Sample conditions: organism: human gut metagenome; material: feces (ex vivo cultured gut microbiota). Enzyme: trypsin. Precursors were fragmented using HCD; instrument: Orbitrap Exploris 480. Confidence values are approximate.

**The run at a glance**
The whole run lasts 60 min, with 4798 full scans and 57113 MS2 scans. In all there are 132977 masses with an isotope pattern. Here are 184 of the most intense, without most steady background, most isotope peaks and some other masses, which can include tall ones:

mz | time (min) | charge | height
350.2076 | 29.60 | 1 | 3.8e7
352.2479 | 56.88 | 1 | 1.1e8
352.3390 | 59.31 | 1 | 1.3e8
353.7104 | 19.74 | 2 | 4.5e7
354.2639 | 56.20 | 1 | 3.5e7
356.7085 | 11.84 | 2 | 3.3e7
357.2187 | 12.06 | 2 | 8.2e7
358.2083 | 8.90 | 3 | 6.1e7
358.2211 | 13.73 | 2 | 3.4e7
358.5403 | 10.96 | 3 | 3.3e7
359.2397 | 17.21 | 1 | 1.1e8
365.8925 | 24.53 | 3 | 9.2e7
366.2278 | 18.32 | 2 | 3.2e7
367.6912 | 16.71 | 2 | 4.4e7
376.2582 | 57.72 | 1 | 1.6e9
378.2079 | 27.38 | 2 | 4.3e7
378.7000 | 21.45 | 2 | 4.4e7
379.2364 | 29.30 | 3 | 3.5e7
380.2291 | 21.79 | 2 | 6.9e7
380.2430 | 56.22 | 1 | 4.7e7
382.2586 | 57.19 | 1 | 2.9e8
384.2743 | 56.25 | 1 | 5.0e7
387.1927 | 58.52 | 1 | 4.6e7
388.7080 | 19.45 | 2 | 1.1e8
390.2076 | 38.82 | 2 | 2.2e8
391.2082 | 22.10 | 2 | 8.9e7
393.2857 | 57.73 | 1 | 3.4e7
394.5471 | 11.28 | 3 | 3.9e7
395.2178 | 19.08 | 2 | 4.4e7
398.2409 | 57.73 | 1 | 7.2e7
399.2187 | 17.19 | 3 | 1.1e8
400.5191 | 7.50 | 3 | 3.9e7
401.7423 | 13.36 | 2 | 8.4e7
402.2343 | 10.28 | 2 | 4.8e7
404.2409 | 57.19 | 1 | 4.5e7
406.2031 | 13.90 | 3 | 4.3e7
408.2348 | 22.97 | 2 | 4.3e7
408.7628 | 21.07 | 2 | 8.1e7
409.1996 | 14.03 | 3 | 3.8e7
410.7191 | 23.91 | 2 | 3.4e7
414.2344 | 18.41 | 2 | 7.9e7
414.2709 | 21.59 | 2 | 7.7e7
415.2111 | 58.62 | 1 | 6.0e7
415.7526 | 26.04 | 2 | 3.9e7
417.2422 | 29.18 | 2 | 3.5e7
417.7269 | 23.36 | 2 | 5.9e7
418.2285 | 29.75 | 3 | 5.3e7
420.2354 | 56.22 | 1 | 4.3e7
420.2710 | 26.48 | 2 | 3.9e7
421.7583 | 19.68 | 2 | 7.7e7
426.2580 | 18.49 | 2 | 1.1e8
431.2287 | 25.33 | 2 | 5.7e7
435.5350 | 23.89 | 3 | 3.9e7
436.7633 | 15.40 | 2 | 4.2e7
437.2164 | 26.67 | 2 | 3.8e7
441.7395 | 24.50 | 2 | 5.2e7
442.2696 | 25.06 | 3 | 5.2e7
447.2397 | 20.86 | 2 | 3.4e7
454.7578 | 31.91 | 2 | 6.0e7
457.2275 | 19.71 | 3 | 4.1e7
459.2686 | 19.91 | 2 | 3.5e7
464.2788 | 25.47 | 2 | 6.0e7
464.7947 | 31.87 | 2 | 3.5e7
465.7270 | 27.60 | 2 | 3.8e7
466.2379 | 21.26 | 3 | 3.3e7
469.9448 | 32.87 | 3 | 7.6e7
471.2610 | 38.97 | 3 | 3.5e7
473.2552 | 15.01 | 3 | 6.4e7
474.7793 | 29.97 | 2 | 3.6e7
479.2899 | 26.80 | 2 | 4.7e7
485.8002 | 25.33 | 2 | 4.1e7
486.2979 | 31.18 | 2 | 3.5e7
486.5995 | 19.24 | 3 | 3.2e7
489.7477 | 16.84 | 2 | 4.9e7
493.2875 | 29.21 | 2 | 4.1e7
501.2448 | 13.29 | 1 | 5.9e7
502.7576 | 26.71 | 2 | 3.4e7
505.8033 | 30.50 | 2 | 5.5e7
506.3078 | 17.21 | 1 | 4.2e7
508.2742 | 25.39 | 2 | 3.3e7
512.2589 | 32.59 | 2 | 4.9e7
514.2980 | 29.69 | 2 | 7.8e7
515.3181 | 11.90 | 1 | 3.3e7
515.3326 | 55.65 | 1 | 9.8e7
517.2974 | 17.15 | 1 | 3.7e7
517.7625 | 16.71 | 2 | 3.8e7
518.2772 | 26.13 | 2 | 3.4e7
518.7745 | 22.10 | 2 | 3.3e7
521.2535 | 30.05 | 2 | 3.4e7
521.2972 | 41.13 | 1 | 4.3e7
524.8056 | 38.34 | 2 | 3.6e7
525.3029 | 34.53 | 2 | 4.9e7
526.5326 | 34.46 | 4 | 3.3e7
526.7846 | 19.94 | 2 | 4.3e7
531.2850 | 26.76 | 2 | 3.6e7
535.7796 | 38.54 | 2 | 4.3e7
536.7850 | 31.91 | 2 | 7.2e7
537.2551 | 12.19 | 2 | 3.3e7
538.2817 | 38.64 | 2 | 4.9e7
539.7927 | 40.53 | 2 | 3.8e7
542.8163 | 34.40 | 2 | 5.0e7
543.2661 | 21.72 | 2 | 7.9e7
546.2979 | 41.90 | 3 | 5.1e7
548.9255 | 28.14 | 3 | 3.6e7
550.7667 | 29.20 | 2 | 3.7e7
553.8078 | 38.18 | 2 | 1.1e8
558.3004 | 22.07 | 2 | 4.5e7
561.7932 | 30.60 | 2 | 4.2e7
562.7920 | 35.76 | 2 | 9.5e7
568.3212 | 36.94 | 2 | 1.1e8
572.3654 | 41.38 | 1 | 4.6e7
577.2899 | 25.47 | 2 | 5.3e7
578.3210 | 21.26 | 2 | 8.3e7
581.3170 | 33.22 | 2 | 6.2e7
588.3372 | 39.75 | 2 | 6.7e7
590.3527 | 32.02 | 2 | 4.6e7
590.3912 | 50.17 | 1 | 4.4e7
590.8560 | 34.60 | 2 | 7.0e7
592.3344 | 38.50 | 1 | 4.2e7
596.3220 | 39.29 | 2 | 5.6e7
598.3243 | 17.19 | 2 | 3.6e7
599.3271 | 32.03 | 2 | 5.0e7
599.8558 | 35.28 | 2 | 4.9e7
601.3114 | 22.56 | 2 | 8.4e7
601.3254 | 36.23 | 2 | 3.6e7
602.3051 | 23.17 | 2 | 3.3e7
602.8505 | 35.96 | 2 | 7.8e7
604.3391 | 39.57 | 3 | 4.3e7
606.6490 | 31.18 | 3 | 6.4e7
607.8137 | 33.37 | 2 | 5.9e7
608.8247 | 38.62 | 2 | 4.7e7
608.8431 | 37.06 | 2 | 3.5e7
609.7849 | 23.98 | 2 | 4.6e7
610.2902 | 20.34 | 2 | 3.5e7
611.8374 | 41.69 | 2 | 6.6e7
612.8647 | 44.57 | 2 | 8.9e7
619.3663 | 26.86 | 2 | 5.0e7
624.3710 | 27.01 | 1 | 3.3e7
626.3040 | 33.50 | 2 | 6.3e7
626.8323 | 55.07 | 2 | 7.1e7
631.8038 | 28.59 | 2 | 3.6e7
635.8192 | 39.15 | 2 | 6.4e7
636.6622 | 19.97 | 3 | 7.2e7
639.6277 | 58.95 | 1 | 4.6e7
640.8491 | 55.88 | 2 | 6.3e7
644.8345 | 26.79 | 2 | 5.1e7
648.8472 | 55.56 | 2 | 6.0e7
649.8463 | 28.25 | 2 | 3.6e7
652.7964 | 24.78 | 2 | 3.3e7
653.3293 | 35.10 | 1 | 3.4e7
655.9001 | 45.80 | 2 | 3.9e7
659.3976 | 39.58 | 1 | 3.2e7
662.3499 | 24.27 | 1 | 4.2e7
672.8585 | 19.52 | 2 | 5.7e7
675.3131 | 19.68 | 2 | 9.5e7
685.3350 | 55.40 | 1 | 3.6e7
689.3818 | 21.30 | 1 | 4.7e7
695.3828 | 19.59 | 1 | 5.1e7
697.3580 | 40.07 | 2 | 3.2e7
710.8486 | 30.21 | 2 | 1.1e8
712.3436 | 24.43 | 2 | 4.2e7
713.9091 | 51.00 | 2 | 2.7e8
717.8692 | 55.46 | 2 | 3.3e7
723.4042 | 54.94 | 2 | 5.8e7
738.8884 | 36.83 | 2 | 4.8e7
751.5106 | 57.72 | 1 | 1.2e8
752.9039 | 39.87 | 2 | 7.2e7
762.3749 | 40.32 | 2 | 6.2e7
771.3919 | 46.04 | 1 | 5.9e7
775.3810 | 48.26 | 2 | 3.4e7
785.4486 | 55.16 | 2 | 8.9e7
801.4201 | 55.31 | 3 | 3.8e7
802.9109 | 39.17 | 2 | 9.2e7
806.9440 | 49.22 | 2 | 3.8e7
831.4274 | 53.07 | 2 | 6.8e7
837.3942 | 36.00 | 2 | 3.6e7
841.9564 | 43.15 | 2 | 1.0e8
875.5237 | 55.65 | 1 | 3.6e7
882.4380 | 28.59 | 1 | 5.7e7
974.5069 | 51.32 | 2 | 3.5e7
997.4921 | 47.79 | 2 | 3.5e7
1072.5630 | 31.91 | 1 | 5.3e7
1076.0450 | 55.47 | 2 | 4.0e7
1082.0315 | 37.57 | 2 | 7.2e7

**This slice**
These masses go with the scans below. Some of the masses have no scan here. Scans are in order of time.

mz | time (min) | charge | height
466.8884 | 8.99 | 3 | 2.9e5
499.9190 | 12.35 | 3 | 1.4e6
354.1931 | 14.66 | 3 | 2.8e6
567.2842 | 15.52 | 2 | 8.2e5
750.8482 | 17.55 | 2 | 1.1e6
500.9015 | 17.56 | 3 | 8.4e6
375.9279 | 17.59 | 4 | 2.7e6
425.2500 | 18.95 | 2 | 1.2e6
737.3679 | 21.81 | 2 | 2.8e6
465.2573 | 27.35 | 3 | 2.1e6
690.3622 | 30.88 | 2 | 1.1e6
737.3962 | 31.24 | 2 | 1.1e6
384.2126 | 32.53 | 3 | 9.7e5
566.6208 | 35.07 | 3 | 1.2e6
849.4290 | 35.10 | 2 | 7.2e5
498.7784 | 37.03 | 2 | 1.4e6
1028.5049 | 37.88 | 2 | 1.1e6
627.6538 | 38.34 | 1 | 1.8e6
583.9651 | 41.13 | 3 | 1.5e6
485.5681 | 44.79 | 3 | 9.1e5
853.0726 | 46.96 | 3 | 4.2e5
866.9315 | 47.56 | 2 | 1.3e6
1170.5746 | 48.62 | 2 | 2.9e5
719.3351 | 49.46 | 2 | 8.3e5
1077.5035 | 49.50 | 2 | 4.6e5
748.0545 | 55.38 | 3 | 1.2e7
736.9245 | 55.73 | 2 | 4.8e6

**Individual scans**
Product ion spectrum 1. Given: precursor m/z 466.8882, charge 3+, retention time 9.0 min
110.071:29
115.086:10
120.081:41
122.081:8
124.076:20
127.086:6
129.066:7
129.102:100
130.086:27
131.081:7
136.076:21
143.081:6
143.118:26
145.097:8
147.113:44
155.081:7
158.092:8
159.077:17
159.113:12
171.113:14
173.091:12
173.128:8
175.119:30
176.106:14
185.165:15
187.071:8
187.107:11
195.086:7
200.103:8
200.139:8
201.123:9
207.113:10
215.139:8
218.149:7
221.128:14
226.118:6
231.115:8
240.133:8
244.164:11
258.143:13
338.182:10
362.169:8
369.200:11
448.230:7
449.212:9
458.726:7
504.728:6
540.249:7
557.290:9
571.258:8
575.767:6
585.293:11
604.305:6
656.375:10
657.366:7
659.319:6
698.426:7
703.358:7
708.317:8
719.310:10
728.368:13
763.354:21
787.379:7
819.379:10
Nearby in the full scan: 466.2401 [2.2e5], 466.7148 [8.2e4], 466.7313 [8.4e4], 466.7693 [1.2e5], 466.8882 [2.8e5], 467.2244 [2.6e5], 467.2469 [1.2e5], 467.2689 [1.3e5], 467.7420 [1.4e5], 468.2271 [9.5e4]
Putative peptide: FTAAGAATHSDHGR (very high, 99%)
Ions assigned:
- 110.07: imm. H
- 120.08: imm. F
- 158.09: y1-NH3
- 175.12: y1
- 200.10: internal-AAG
- 221.13: a2
- 231.12: b2-H2O
- 369.20: y3
- 449.21: b10-H2O²⁺
- 504.73: y10²⁺
- 540.25: y11²⁺
- 571.26: y5
- 575.77: y12²⁺
- 708.32: y6

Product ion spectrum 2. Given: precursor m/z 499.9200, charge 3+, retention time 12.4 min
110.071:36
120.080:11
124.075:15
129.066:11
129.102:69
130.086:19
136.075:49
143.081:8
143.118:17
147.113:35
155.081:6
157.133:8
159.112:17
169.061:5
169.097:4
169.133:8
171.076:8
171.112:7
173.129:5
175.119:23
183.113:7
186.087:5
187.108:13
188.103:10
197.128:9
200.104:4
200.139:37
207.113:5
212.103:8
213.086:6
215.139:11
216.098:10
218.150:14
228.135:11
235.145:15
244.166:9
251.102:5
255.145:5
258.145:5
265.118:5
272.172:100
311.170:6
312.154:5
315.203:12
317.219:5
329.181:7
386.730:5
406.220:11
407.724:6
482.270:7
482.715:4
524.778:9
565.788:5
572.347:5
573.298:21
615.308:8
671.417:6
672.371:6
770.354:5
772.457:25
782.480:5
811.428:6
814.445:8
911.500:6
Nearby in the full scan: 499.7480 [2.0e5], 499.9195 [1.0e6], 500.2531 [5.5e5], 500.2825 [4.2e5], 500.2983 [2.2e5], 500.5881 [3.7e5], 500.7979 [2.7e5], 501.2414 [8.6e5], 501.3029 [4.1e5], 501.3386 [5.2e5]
Putative peptide: unassigned

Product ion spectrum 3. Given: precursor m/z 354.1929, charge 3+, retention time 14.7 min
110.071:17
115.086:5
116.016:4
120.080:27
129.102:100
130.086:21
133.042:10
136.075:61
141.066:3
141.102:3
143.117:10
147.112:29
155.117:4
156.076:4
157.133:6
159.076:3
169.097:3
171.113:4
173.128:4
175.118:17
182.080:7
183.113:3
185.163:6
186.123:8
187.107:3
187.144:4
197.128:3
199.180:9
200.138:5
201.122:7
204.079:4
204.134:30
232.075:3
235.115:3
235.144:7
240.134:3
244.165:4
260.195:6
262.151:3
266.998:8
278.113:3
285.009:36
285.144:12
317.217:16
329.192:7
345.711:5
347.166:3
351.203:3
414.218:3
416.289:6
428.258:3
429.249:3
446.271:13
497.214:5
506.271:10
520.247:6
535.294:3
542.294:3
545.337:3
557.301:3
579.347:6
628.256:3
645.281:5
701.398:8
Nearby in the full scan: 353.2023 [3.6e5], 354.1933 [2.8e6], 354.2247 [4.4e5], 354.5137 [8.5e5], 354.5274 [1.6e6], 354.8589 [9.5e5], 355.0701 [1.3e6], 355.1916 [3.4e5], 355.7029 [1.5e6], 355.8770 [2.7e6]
Putative peptide: C[Carbamidomethyl]AKPGMVIGK (very high, 99%)
Ions assigned:
- 129.10: y1-H2O
- 130.09: y1-NH3
- 133.04: a1
- 147.11: y1
- 186.12: y2-H2O
- 187.11: y2-NH3
- 204.08: a2
- 204.13: y2
- 232.08: b2
- 317.22: y3
- 351.20: y7²⁺
- 414.22: internal-KPGM
- 416.29: y4
- 497.21: b5-NH3
- 628.26: b6-NH3
- 645.28: b6
- 701.40: y7

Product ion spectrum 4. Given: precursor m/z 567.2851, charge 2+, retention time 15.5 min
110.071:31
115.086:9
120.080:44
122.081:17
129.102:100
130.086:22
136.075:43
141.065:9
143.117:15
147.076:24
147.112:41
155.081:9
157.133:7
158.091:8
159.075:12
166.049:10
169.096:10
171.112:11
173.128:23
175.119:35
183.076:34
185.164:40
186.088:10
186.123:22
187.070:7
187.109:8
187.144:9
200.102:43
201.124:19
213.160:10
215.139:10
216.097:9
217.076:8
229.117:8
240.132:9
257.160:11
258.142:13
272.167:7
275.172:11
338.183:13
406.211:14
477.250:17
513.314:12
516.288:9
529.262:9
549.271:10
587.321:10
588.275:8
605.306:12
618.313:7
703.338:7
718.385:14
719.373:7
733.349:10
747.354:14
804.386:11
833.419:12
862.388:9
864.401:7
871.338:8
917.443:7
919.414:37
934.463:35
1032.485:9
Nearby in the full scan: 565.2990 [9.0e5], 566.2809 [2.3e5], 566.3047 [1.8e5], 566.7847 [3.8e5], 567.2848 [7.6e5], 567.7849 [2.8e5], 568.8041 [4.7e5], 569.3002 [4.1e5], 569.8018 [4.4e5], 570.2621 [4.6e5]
Putative peptide: AQTDIQAMQK (very high, 99%)
Ions assigned:
- 129.10: y1-H2O
- 130.09: y1-NH3
- 147.11: y1
- 183.08: b2-NH3
- 200.10: b2
- 257.16: y2-H2O
- 258.14: y2-NH3
- 275.17: y2
- 406.21: y3
- 477.25: y4
- 529.26: b5
- 588.28: y5-NH3
- 605.31: y5
- 718.39: y6
- 833.42: y7
- 917.44: y8-NH3
- 934.46: y8

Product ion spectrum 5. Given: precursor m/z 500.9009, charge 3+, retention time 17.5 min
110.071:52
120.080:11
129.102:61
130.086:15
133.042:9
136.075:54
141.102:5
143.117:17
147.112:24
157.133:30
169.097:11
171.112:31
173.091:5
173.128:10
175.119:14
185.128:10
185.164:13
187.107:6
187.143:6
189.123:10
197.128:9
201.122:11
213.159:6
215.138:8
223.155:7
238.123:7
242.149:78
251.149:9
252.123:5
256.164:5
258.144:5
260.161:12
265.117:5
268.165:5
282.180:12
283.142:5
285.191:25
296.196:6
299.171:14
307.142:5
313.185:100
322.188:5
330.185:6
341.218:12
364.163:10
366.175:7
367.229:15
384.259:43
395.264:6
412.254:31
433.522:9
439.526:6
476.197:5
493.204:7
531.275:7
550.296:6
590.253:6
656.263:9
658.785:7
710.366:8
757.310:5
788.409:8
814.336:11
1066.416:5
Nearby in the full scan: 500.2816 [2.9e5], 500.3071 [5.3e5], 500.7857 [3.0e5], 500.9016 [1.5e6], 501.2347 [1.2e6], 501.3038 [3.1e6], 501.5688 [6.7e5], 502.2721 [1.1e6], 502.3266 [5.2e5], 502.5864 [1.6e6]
Putative peptide: ALHLDHGTYEGC[Carbamidomethyl]K (very high, 99%)
Ions assigned:
- 110.07: imm. H
- 129.10: y1-H2O
- 130.09: y1-NH3
- 133.04: imm. C(cam)
- 136.08: imm. Y
- 147.11: y1
- 157.13: a2
- 185.13: b2
- 307.14: y2
- 322.19: b3
- 364.16: y3
- 366.18: internal-HLD
- 439.53: y11³⁺
- 476.20: y8²⁺
- 493.20: y4
- 550.30: b5
- 590.25: y10²⁺
- 656.26: y5
- 658.79: y11²⁺
- 757.31: y6
- 814.34: y7
- 1066.42: y9

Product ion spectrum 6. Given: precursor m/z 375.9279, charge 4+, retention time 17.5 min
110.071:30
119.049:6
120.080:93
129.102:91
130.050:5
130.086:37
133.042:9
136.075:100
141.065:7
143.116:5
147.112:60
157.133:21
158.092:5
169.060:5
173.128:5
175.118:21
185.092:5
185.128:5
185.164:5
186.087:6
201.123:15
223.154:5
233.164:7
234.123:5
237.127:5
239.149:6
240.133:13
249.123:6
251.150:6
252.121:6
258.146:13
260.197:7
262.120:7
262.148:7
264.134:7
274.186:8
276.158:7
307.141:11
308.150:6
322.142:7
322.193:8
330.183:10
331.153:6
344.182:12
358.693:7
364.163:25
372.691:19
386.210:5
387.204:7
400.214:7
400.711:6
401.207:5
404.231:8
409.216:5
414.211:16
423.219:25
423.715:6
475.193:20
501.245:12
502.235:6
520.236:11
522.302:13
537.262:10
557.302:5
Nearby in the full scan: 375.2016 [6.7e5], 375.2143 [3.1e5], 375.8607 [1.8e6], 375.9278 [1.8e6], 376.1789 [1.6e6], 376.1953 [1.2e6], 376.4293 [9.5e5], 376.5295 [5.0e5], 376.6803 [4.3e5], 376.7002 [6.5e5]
Same neutral mass as scan 5, in a different charge state and at about the same time. Recurring here: that scan's b2, y1, y2 and y3.
Putative peptide: ALHLDHGTYEGC[Carbamidomethyl]K (very high, 99%)
Ions assigned:
- 110.07: imm. H
- 129.10: y1-H2O
- 130.09: y1-NH3
- 133.04: imm. C(cam)
- 136.08: imm. Y
- 147.11: y1
- 157.13: a2
- 185.13: b2
- 223.15: internal-LH-CO
- 251.15: internal-LH
- 307.14: y2
- 344.18: b6²⁺
- 364.16: y3
- 372.69: b7²⁺
- 414.21: b8-H2O²⁺
- 423.22: b8²⁺
- 475.19: y4-H2O

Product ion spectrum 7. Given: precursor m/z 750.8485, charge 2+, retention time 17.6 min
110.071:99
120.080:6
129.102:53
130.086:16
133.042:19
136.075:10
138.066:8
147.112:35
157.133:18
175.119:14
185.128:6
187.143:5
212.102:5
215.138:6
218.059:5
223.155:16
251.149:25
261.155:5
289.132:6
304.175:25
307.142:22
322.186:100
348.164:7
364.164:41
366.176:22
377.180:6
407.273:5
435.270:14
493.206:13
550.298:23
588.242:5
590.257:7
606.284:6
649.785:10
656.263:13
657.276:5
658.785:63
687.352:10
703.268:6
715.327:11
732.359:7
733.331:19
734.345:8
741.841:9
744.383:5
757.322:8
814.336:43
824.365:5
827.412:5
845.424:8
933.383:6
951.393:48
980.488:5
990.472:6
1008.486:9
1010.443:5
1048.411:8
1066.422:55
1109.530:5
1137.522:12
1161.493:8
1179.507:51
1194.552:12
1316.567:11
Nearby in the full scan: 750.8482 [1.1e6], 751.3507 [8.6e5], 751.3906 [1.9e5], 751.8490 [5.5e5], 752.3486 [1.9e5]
The same neutral mass as scan 6, at another charge and at about the same time. Recurring here: scan 6's b2, y1, y2 and y3.
Putative peptide: ALHLDHGTYEGC[Carbamidomethyl]K (very high, 99%)
Ions assigned:
- 110.07: imm. H
- 129.10: y1-H2O
- 130.09: y1-NH3
- 133.04: imm. C(cam)
- 136.08: imm. Y
- 147.11: y1
- 157.13: a2
- 185.13: b2
- 218.06: internal-GC[Carbamidomethyl]
- 223.16: internal-LH-CO
- 251.15: internal-LH
- 289.13: y2-H2O
- 304.18: b3-H2O
- 307.14: y2
- 322.19: b3
- 364.16: y3
- 366.18: internal-HLD
- 407.27: a4
- 435.27: b4
- 493.21: y4
- 550.30: b5
- 590.26: y10²⁺
- 649.79: y11-H2O²⁺
- 656.26: y5
- 658.79: y11²⁺
- 687.35: b6
- 715.33: y12²⁺
- 741.84: p-H2O²⁺
- 744.38: b7
- 757.32: y6
- 814.34: y7
- 827.41: b8-H2O
- 845.42: b8
- 933.38: y8-H2O
- 951.39: y8
- 980.49: a9
- 990.47: b9-H2O
- 1008.49: b9
- 1048.41: y9-H2O
- 1066.42: y9
- 1109.53: a10
- 1137.52: b10
- 1161.49: y10-H2O
- 1179.51: y10
- 1194.55: b11
- 1316.57: y11

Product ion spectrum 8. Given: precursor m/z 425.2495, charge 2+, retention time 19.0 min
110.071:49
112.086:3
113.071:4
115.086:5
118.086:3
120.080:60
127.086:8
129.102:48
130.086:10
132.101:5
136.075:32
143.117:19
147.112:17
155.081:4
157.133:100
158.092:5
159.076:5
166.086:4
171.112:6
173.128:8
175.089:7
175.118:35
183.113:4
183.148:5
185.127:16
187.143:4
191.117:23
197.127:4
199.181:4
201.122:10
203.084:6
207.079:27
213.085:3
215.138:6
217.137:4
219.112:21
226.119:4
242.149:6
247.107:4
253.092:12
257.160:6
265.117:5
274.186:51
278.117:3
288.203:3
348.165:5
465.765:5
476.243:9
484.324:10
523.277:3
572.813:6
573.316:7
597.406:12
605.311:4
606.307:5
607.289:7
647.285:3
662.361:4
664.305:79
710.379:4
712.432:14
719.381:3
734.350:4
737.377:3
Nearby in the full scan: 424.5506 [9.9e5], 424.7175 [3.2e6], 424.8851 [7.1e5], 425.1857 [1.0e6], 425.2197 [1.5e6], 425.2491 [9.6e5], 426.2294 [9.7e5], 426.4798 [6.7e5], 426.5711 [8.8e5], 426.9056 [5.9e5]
Putative peptide: HDLPIVR (very high, 98%)
Ions assigned:
- 110.07: imm. H
- 112.09: imm. R-NH3
- 158.09: y1-NH3
- 175.12: y1
- 253.09: b2
- 257.16: y2-NH3
- 274.19: y2
- 348.17: b3-H2O
- 484.32: y4
- 597.41: y5
- 712.43: y6

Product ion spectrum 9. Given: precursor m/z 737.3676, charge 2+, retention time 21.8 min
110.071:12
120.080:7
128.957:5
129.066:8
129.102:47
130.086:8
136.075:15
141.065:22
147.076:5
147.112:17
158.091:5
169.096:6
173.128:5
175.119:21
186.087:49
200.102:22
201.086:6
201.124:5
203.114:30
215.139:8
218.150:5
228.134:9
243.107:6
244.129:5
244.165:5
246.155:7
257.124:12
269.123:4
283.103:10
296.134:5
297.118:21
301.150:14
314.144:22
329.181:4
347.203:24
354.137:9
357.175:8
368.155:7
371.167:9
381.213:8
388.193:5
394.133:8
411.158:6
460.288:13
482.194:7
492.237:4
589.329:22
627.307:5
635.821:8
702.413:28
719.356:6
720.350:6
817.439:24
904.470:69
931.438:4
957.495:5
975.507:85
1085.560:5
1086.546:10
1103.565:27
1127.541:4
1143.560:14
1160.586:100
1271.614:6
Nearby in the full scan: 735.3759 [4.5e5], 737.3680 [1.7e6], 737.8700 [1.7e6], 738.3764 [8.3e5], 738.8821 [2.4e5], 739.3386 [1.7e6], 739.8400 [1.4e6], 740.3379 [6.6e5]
Putative peptide: GGAQGQASDIEITAR (very high, 99%)
Ions assigned:
- 129.07: internal-GA
- 158.09: a3
- 175.12: y1
- 186.09: b3
- 200.10: internal-AQ
- 215.14: internal-IT
- 246.16: y2
- 257.12: internal-GAQ
- 296.13: b4-H2O
- 297.12: b4-NH3
- 314.14: b4
- 347.20: y3
- 354.14: b5-NH3
- 371.17: b5
- 460.29: y4
- 482.19: b6-NH3
- 589.33: y5
- 635.82: y12-H2O²⁺
- 702.41: y6
- 817.44: y7
- 904.47: y8
- 957.50: y9-H2O
- 975.51: y9
- 1085.56: y10-H2O
- 1086.55: y10-NH3
- 1103.57: y10
- 1143.56: y11-NH3
- 1160.59: y11
- 1271.61: y12-NH3

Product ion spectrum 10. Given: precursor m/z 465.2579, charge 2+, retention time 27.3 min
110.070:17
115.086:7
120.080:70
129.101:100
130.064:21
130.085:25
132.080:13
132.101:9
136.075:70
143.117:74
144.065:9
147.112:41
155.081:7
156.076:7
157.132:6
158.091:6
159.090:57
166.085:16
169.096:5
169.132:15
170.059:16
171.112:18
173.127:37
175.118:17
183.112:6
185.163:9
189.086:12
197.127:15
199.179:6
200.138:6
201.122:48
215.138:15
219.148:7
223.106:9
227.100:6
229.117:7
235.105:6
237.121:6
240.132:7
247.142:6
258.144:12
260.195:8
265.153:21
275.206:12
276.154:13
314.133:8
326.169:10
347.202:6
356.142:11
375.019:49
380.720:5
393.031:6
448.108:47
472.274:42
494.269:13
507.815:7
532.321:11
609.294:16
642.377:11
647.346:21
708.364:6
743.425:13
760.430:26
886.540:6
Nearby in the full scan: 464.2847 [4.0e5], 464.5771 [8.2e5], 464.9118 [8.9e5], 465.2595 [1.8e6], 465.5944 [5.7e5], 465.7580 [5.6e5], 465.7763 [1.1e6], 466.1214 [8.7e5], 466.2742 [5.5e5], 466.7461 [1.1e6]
Putative peptide: WTGIPVEK (high, 90%)
Ions assigned:
- 129.10: y1-H2O
- 130.09: y1-NH3
- 147.11: y1
- 159.09: imm. W
- 258.14: y2-H2O
- 276.15: y2
- 472.27: y4
- 642.38: y6
- 743.43: y7

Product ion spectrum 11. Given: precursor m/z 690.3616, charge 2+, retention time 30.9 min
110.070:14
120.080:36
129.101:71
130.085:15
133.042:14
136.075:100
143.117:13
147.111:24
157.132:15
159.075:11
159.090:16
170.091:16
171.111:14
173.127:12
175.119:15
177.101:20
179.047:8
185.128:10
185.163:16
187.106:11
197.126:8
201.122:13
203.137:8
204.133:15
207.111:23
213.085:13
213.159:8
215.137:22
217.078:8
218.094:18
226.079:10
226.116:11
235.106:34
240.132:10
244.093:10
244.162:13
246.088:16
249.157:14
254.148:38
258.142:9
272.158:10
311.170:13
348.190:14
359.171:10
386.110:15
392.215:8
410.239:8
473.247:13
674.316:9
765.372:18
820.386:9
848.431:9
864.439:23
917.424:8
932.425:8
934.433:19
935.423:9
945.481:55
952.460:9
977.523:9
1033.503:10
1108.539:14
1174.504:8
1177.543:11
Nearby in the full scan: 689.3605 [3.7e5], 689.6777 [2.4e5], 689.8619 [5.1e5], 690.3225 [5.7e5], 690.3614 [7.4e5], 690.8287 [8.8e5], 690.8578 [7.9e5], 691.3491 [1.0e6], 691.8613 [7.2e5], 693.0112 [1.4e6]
Putative peptide: GTIYPDIVESGTK (high, 90%)
Ions assigned:
- 129.10: y1-H2O
- 130.09: y1-NH3
- 136.08: imm. Y
- 147.11: y1
- 159.08: b2
- 244.16: a3
- 254.15: b3-H2O
- 272.16: b3
- 392.22: y4
- 473.25: y9²⁺
- 848.43: y8
- 945.48: y9
- 1108.54: y10

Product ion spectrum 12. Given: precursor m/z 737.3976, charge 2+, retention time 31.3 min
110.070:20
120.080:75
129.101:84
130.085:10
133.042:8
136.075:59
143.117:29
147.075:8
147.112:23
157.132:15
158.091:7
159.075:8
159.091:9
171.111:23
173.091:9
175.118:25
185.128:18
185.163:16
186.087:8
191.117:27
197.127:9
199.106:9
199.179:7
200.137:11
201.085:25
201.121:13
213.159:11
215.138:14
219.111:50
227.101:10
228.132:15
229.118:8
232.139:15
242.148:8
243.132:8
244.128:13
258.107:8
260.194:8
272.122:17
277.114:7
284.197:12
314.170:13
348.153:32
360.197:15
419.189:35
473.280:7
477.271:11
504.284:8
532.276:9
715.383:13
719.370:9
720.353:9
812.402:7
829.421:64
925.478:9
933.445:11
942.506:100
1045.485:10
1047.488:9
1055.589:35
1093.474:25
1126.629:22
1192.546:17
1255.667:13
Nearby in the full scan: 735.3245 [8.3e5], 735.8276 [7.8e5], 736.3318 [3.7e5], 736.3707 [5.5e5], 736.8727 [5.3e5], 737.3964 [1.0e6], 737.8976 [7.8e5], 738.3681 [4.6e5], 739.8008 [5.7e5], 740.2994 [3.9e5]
Putative peptide: FAEAIINNQIQGR (very high, 99%)
Ions assigned:
- 120.08: imm. F
- 157.13: internal-AI-CO
- 158.09: y1-NH3
- 173.09: internal-AE-CO
- 175.12: y1
- 185.13: internal-AI
- 186.09: internal-QG
- 191.12: a2
- 200.14: internal-IN-CO
- 201.09: internal-AE
- 219.11: b2
- 228.13: internal-IN
- 232.14: y2
- 242.15: internal-QI
- 272.12: internal-AEA
- 314.17: internal-EAI
- 348.15: b3
- 360.20: y3
- 419.19: b4
- 473.28: y4
- 532.28: b5
- 715.38: y6
- 812.40: y7-NH3
- 829.42: y7
- 925.48: y8-NH3
- 942.51: y8
- 1055.59: y9
- 1126.63: y10
- 1255.67: y11

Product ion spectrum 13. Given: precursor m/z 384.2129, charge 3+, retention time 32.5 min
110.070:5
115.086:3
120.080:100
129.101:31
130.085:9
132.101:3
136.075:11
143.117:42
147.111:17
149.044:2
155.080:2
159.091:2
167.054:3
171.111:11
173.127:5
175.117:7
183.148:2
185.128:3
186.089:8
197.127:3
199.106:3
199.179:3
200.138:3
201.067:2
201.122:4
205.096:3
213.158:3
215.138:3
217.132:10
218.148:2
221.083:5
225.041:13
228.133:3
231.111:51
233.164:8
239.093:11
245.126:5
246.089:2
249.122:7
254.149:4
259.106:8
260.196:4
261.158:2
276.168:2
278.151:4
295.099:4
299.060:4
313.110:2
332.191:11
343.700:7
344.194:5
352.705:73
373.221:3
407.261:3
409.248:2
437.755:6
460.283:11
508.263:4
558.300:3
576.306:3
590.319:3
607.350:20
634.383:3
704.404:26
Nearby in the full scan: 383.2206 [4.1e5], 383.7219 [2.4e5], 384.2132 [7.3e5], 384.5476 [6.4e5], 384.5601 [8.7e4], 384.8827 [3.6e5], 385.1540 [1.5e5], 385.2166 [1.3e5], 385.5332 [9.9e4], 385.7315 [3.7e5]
Putative peptide: EFGLPFKNAK (very high, 99%)
Ions assigned:
- 120.08: imm. F
- 129.10: y1-H2O
- 130.09: y1-NH3
- 143.12: internal-GL-CO
- 147.11: y1
- 171.11: internal-GL
- 200.14: y2-H2O
- 201.12: y2-NH3
- 205.10: internal-FG
- 217.13: internal-PF-CO
- 218.15: y2
- 245.13: internal-PF
- 249.12: a2
- 259.11: b2-H2O
- 276.17: internal-FK
- 332.19: y3
- 344.19: y6-NH3²⁺
- 352.71: y6²⁺
- 373.22: internal-PFK
- 409.25: y7²⁺
- 437.76: y8²⁺
- 460.28: y4
- 558.30: internal-PFKNA
- 590.32: y5-NH3
- 607.35: y5
- 704.40: y6

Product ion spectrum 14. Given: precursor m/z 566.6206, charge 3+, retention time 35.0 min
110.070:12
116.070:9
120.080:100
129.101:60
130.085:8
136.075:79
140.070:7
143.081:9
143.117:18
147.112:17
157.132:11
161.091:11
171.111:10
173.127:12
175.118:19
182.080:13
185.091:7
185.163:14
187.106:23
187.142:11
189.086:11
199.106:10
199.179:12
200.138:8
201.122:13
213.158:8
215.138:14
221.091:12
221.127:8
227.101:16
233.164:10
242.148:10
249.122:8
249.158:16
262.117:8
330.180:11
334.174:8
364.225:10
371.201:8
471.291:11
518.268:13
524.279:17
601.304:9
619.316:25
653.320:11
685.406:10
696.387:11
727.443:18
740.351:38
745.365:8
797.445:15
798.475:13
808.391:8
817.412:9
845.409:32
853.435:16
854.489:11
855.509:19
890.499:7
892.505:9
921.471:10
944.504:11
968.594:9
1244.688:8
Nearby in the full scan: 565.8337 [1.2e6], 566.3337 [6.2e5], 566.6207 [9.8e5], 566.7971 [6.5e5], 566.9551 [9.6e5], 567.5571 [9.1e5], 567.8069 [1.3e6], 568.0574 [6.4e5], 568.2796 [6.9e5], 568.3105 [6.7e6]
Putative peptide: RVDFTPEISESVYR (very high, 99%)
Ions assigned:
- 120.08: b2-NH3²⁺
- 136.08: imm. Y
- 175.12: y1
- 371.20: b3
- 518.27: b4
- 524.28: y4
- 601.30: b5-H2O
- 619.32: b5
- 653.32: y5
- 740.35: y6
- 817.41: a7
- 845.41: b7
- 853.44: y7

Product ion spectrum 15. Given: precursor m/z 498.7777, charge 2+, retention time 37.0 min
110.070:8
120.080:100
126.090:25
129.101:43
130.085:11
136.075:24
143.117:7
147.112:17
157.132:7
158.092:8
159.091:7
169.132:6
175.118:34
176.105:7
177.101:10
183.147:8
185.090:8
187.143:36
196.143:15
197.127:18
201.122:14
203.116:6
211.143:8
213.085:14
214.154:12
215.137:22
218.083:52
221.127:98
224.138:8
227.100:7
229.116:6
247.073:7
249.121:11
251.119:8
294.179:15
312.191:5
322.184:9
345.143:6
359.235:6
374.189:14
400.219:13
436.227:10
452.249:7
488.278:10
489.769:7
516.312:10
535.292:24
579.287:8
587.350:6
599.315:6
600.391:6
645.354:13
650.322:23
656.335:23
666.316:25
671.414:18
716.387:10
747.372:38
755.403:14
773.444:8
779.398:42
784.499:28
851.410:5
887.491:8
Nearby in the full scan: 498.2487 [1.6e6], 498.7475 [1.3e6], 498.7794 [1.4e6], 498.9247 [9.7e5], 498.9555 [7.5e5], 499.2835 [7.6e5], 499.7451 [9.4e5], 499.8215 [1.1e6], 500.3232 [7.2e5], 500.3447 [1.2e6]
Putative peptide: QLVGFGTFK (high, 95%)
Ions assigned:
- 120.08: imm. F
- 129.10: y1-H2O
- 130.09: y1-NH3
- 147.11: y1
- 214.15: a2
- 224.14: b2-H2O
- 294.18: y2
- 452.25: y4
- 489.77: p-H2O²⁺
- 599.32: y5
- 656.34: y6
- 755.40: y7

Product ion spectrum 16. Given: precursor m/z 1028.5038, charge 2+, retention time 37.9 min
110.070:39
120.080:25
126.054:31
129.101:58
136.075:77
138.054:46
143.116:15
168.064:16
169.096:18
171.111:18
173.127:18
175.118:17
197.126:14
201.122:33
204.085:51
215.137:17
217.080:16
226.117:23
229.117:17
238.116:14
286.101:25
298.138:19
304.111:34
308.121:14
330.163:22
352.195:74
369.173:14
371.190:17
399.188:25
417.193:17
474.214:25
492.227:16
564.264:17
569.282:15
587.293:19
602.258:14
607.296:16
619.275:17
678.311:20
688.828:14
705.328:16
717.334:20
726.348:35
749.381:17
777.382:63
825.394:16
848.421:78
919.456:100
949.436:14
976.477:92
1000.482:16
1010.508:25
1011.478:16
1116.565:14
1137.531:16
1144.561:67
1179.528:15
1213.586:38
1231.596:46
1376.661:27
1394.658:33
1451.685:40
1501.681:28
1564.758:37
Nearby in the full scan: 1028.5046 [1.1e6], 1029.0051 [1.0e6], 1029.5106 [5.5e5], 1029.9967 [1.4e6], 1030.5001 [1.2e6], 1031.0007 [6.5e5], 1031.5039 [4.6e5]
Putative peptide: TLHPDNVAAGPASYGLTDSLG (very high, 99%)
Ions assigned:
- 110.07: imm. H
- 136.08: imm. Y
- 169.10: internal-PA
- 171.11: y2-H2O
- 173.13: internal-SL-CO
- 197.13: b2-H2O
- 201.12: internal-SL
- 215.14: b2
- 217.08: internal-TD
- 226.12: internal-AGP
- 286.10: internal-TDS-H2O
- 304.11: internal-TDS
- 308.12: internal-SYG
- 330.16: internal-LTD
- 352.20: b3
- 417.19: internal-LTDS
- 474.21: y5-H2O
- 492.23: y5
- 587.29: y6-H2O
- 607.30: b13-H2O²⁺
- 678.31: b6
- 688.83: b14-H2O²⁺
- 717.33: b15-H2O²⁺
- 726.35: b15²⁺
- 777.38: b7
- 825.39: y8
- 848.42: b8
- 919.46: b9
- 976.48: b10
- 1116.57: a12
- 1137.53: y12
- 1144.56: b12
- 1213.59: b13-H2O
- 1231.60: b13
- 1376.66: b14-H2O
- 1394.66: b14
- 1451.69: b15
- 1564.76: b16

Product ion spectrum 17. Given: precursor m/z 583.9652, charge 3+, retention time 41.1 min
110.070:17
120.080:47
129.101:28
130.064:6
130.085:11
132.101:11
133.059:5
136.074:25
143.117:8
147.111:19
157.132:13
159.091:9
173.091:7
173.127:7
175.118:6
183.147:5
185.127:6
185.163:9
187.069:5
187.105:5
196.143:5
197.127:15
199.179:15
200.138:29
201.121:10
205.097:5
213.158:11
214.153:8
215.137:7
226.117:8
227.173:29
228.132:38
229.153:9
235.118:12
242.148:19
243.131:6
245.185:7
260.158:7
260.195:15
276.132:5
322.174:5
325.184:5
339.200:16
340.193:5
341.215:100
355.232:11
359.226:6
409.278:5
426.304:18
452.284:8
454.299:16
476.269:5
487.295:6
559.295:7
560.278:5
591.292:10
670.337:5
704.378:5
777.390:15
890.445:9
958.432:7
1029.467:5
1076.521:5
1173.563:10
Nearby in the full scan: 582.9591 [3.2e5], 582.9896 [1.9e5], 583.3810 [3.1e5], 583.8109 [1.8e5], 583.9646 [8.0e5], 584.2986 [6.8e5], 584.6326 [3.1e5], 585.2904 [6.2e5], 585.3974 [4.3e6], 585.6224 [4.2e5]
Putative peptide: QLTPHPWDALDTDLK (very high, 99%)
Ions assigned:
- 110.07: imm. H
- 129.10: y1-H2O
- 130.09: y1-NH3
- 147.11: y1
- 159.09: imm. W
- 214.15: a2
- 242.15: b2
- 260.20: y2
- 325.18: b3-H2O
- 476.27: y4
- 559.30: b5-H2O
- 560.28: b5-NH3
- 591.29: y5
- 704.38: y6
- 890.45: y8
- 958.43: b8-NH3
- 1029.47: b9-NH3
- 1076.52: y9
- 1173.56: y10

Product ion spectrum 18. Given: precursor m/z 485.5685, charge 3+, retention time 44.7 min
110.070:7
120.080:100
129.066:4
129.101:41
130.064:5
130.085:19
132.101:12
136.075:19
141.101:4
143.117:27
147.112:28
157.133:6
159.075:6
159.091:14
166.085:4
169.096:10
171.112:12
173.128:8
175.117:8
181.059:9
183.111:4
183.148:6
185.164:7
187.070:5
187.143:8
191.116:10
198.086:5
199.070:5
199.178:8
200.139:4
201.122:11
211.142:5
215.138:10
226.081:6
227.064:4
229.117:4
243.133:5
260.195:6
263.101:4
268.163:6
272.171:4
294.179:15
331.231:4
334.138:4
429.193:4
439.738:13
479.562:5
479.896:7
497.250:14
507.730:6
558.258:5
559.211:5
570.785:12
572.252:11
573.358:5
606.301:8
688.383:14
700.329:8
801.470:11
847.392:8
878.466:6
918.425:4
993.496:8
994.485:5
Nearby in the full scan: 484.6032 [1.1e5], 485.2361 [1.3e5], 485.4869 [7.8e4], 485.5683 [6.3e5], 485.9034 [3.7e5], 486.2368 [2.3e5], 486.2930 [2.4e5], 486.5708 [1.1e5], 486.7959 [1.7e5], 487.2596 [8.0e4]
Putative peptide: QDAFDAIRDEFK (very high, 99%)
Ions assigned:
- 120.08: imm. F
- 129.10: y1-H2O
- 130.09: y1-NH3
- 147.11: y1
- 159.08: internal-DA-CO
- 187.07: internal-DA
- 226.08: b2-H2O
- 227.06: b2-NH3
- 263.10: internal-FD
- 294.18: y2
- 334.14: internal-DAF
- 439.74: y7²⁺
- 479.56: p-H2O³⁺
- 479.90: p-H2O³⁺+i
- 497.25: y8²⁺
- 507.73: b9-H2O²⁺
- 559.21: b5-H2O
- 570.79: y9²⁺
- 572.25: b10-H2O²⁺
- 606.30: y10²⁺
- 878.47: y7
- 993.50: y8

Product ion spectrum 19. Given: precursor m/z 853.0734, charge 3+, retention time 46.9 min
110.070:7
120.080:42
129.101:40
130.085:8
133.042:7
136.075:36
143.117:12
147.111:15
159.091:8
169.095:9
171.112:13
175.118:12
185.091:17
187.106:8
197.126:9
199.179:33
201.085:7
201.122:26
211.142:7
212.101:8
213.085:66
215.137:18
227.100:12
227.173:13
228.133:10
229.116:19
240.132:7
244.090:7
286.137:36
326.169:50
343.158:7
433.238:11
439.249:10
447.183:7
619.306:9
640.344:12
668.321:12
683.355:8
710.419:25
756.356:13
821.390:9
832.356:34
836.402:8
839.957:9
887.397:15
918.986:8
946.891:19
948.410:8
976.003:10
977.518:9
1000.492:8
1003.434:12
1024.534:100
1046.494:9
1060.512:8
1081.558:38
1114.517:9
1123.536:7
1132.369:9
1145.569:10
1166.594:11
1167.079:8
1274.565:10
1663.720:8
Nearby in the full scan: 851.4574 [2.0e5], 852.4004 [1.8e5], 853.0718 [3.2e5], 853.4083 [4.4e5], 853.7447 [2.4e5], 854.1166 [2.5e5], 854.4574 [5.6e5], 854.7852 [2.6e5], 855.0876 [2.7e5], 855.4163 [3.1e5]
Putative peptide: IIPDILGGDPEYC[Carbamidomethyl]NIMHADGAGTK (very high, 99%)
Ions assigned:
- 110.07: imm. H
- 129.10: y1-H2O
- 130.09: y1-NH3
- 133.04: imm. C(cam)
- 136.08: imm. Y
- 147.11: y1
- 199.18: a2
- 227.17: b2
- 228.13: internal-LGG
- 244.09: internal-ADG
- 326.17: internal-IPD
- 343.16: internal-LGGD
- 433.24: y5
- 439.25: b4
- 619.31: y7
- 756.36: y8
- 832.36: y15²⁺
- 887.40: y9
- 946.89: y18²⁺
- 1000.49: y10
- 1003.43: y19²⁺
- 1114.52: y11
- 1274.57: y12
- 1663.72: y15

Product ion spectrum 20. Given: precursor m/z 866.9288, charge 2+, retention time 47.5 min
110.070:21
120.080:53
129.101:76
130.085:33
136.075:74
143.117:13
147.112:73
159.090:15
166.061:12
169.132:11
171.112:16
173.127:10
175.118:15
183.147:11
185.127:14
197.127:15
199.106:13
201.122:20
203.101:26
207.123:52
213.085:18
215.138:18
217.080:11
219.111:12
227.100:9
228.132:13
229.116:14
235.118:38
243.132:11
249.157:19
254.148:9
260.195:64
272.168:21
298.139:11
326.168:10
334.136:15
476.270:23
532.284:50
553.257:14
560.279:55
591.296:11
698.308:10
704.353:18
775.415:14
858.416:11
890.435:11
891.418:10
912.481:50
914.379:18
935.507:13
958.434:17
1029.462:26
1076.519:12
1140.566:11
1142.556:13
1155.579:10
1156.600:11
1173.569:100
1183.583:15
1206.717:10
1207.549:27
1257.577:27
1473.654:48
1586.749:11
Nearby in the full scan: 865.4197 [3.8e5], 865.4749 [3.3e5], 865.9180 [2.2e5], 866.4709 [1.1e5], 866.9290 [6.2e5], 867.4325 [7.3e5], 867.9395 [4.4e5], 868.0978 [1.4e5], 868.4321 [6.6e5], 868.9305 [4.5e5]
Against scan 17, this peptide measures about 17.03 Da lighter. The peaks in common include scan 17's y1, y2, y4, y5, y8, y9 and y10.
Putative peptide: [Gln->pyro-Glu]-QLTPHPWDALDTDLK (very high, 99%)
Ions assigned:
- 110.07: imm. H
- 129.10: y1-H2O
- 130.09: y1-NH3
- 147.11: y1
- 159.09: imm. W
- 171.11: internal-TP-CO
- 185.13: internal-AL
- 197.13: a2
- 199.11: internal-TP
- 201.12: internal-LD-CO
- 207.12: internal-PH-CO
- 215.14: internal-LT
- 217.08: internal-DT
- 229.12: internal-LD
- 235.12: internal-PH
- 260.20: y2
- 326.17: b3
- 476.27: y4
- 532.28: a5
- 560.28: b5
- 591.30: y5
- 698.31: internal-PWDALD
- 775.42: y7
- 858.42: p-NH3²⁺
- 890.44: y8
- 958.43: b8
- 1029.46: b9
- 1076.52: y9
- 1142.56: b10
- 1173.57: y10
- 1257.58: b11
- 1473.65: b13
- 1586.75: b14

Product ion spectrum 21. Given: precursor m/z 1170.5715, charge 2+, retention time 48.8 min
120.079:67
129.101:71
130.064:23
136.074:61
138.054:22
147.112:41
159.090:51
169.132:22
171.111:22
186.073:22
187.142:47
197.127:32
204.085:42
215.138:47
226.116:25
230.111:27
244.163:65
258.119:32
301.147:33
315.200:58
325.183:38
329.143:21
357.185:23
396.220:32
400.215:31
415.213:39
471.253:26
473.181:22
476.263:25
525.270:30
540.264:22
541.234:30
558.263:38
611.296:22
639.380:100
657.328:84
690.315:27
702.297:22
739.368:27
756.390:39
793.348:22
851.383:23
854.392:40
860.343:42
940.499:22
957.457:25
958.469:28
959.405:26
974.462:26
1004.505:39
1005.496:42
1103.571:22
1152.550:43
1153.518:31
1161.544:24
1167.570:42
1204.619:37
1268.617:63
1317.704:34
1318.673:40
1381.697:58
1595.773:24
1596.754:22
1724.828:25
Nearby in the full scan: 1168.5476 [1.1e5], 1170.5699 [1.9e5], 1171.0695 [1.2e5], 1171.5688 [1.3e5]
Putative peptide: WATQEEDVLTYAM[Oxidation]FPQVAPK (very high, 99%)
Ions assigned:
- 120.08: imm. F
- 129.10: y1-H2O
- 136.07: imm. Y
- 147.11: y1
- 159.09: imm. W
- 244.16: y2
- 258.12: b2
- 301.15: internal-ATQ
- 315.20: y3
- 325.18: internal-PQV
- 396.22: internal-PQVA
- 473.18: internal-EEDV
- 639.38: y6
- 854.39: y15-NH3²⁺
- 860.34: b7
- 959.41: b8
- 1004.51: y9
- 1103.57: y10-CH4SO
- 1161.54: p-H2O²⁺
- 1167.57: y10
- 1204.62: y11-CH4SO
- 1268.62: y11
- 1317.70: y12-CH4SO
- 1381.70: y12
- 1595.77: y14
- 1724.83: y15

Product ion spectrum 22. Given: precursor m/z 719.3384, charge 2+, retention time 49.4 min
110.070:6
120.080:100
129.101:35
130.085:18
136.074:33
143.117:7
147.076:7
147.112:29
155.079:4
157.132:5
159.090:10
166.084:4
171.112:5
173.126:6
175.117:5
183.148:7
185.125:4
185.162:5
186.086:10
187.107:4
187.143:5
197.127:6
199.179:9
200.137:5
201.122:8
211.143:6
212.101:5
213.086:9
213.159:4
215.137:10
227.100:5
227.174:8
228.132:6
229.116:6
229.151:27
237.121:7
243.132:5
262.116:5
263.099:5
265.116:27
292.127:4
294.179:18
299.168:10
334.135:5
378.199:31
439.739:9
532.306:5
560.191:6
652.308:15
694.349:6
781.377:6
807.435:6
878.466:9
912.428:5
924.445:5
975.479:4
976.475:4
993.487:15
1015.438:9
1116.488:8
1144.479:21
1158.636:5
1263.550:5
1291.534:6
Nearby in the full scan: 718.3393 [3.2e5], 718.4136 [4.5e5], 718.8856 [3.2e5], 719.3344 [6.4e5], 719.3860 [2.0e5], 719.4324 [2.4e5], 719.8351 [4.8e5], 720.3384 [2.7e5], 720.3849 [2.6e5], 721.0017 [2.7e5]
Against scan 18, this peptide measures about 17.02 Da lighter. Shared peaks include that scan's y1, y2, y7, y7²⁺ and y8.
Putative peptide: [Gln->pyro-Glu]-QDAFDAIRDEFK (very high, 99%)
Ions assigned:
- 120.08: imm. F
- 129.10: y1-H2O
- 130.09: y1-NH3
- 147.11: y1
- 294.18: y2
- 334.14: internal-DAF
- 439.74: y7²⁺
- 560.19: b5
- 694.35: y5
- 807.44: y6
- 878.47: y7
- 975.48: y8-H2O
- 976.48: y8-NH3
- 993.49: y8
- 1015.44: b9
- 1116.49: a10
- 1144.48: b10
- 1263.55: a11
- 1291.53: b11

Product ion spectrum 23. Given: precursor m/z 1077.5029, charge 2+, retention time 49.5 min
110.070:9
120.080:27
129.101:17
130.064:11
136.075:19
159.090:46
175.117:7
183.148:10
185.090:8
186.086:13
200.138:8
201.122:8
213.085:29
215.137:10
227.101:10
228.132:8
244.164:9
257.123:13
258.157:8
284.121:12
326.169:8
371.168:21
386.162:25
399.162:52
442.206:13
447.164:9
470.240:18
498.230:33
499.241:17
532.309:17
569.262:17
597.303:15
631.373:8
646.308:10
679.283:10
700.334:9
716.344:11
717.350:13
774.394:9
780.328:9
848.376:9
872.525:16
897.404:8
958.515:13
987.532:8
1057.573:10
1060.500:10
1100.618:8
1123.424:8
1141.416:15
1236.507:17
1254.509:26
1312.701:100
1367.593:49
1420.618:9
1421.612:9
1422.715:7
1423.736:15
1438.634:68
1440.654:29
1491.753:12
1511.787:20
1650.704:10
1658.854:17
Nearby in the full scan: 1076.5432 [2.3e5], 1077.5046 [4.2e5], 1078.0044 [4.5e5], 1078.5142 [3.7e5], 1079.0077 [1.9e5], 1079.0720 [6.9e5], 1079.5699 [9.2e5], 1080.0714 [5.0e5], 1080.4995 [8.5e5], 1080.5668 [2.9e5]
Putative peptide: SGSFYHTC[Carbamidomethyl]GGSLIAPDWVVT (high, 90%)
Ions assigned:
- 110.07: imm. H
- 120.08: imm. F
- 136.08: imm. Y
- 159.09: imm. W
- 201.12: y2-H2O
- 284.12: internal-APD
- 399.16: internal-PDW
- 498.23: internal-PDWV
- 597.30: internal-PDWVV
- 679.28: b6
- 716.34: y6
- 780.33: b7
- 1123.42: b11-H2O
- 1141.42: b11
- 1236.51: b12-H2O
- 1254.51: b12
- 1367.59: b13
- 1420.62: b14-H2O
- 1421.61: b14-H2O+i
- 1438.63: b14
- 1650.70: b16

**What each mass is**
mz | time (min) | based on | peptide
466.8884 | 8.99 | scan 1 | FTAAGAATHSDHGR
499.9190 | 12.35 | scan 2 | unassigned
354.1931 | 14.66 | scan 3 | C[Carbamidomethyl]AKPGMVIGK
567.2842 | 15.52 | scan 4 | AQTDIQAMQK
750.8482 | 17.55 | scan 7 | ALHLDHGTYEGC[Carbamidomethyl]K
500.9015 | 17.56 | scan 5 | ALHLDHGTYEGC[Carbamidomethyl]K
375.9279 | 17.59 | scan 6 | ALHLDHGTYEGC[Carbamidomethyl]K
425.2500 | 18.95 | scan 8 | HDLPIVR
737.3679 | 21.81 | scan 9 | GGAQGQASDIEITAR
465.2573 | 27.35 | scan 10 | WTGIPVEK
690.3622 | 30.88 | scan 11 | GTIYPDIVESGTK
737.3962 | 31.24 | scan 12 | FAEAIINNQIQGR
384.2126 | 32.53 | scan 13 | EFGLPFKNAK
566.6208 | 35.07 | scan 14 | RVDFTPEISESVYR
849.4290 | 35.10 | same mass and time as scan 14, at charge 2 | RVDFTPEISESVYR
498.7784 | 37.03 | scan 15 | QLVGFGTFK
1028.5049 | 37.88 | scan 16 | TLHPDNVAAGPASYGLTDSLG
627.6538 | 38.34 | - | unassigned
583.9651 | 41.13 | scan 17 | QLTPHPWDALDTDLK
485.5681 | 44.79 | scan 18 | QDAFDAIRDEFK
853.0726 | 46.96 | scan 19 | IIPDILGGDPEYC[Carbamidomethyl]NIMHADGAGTK
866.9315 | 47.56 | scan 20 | [Gln->pyro-Glu]-QLTPHPWDALDTDLK
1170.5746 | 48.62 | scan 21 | WATQEEDVLTYAM[Oxidation]FPQVAPK
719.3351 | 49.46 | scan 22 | [Gln->pyro-Glu]-QDAFDAIRDEFK
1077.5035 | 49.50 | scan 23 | SGSFYHTC[Carbamidomethyl]GGSLIAPDWVVT
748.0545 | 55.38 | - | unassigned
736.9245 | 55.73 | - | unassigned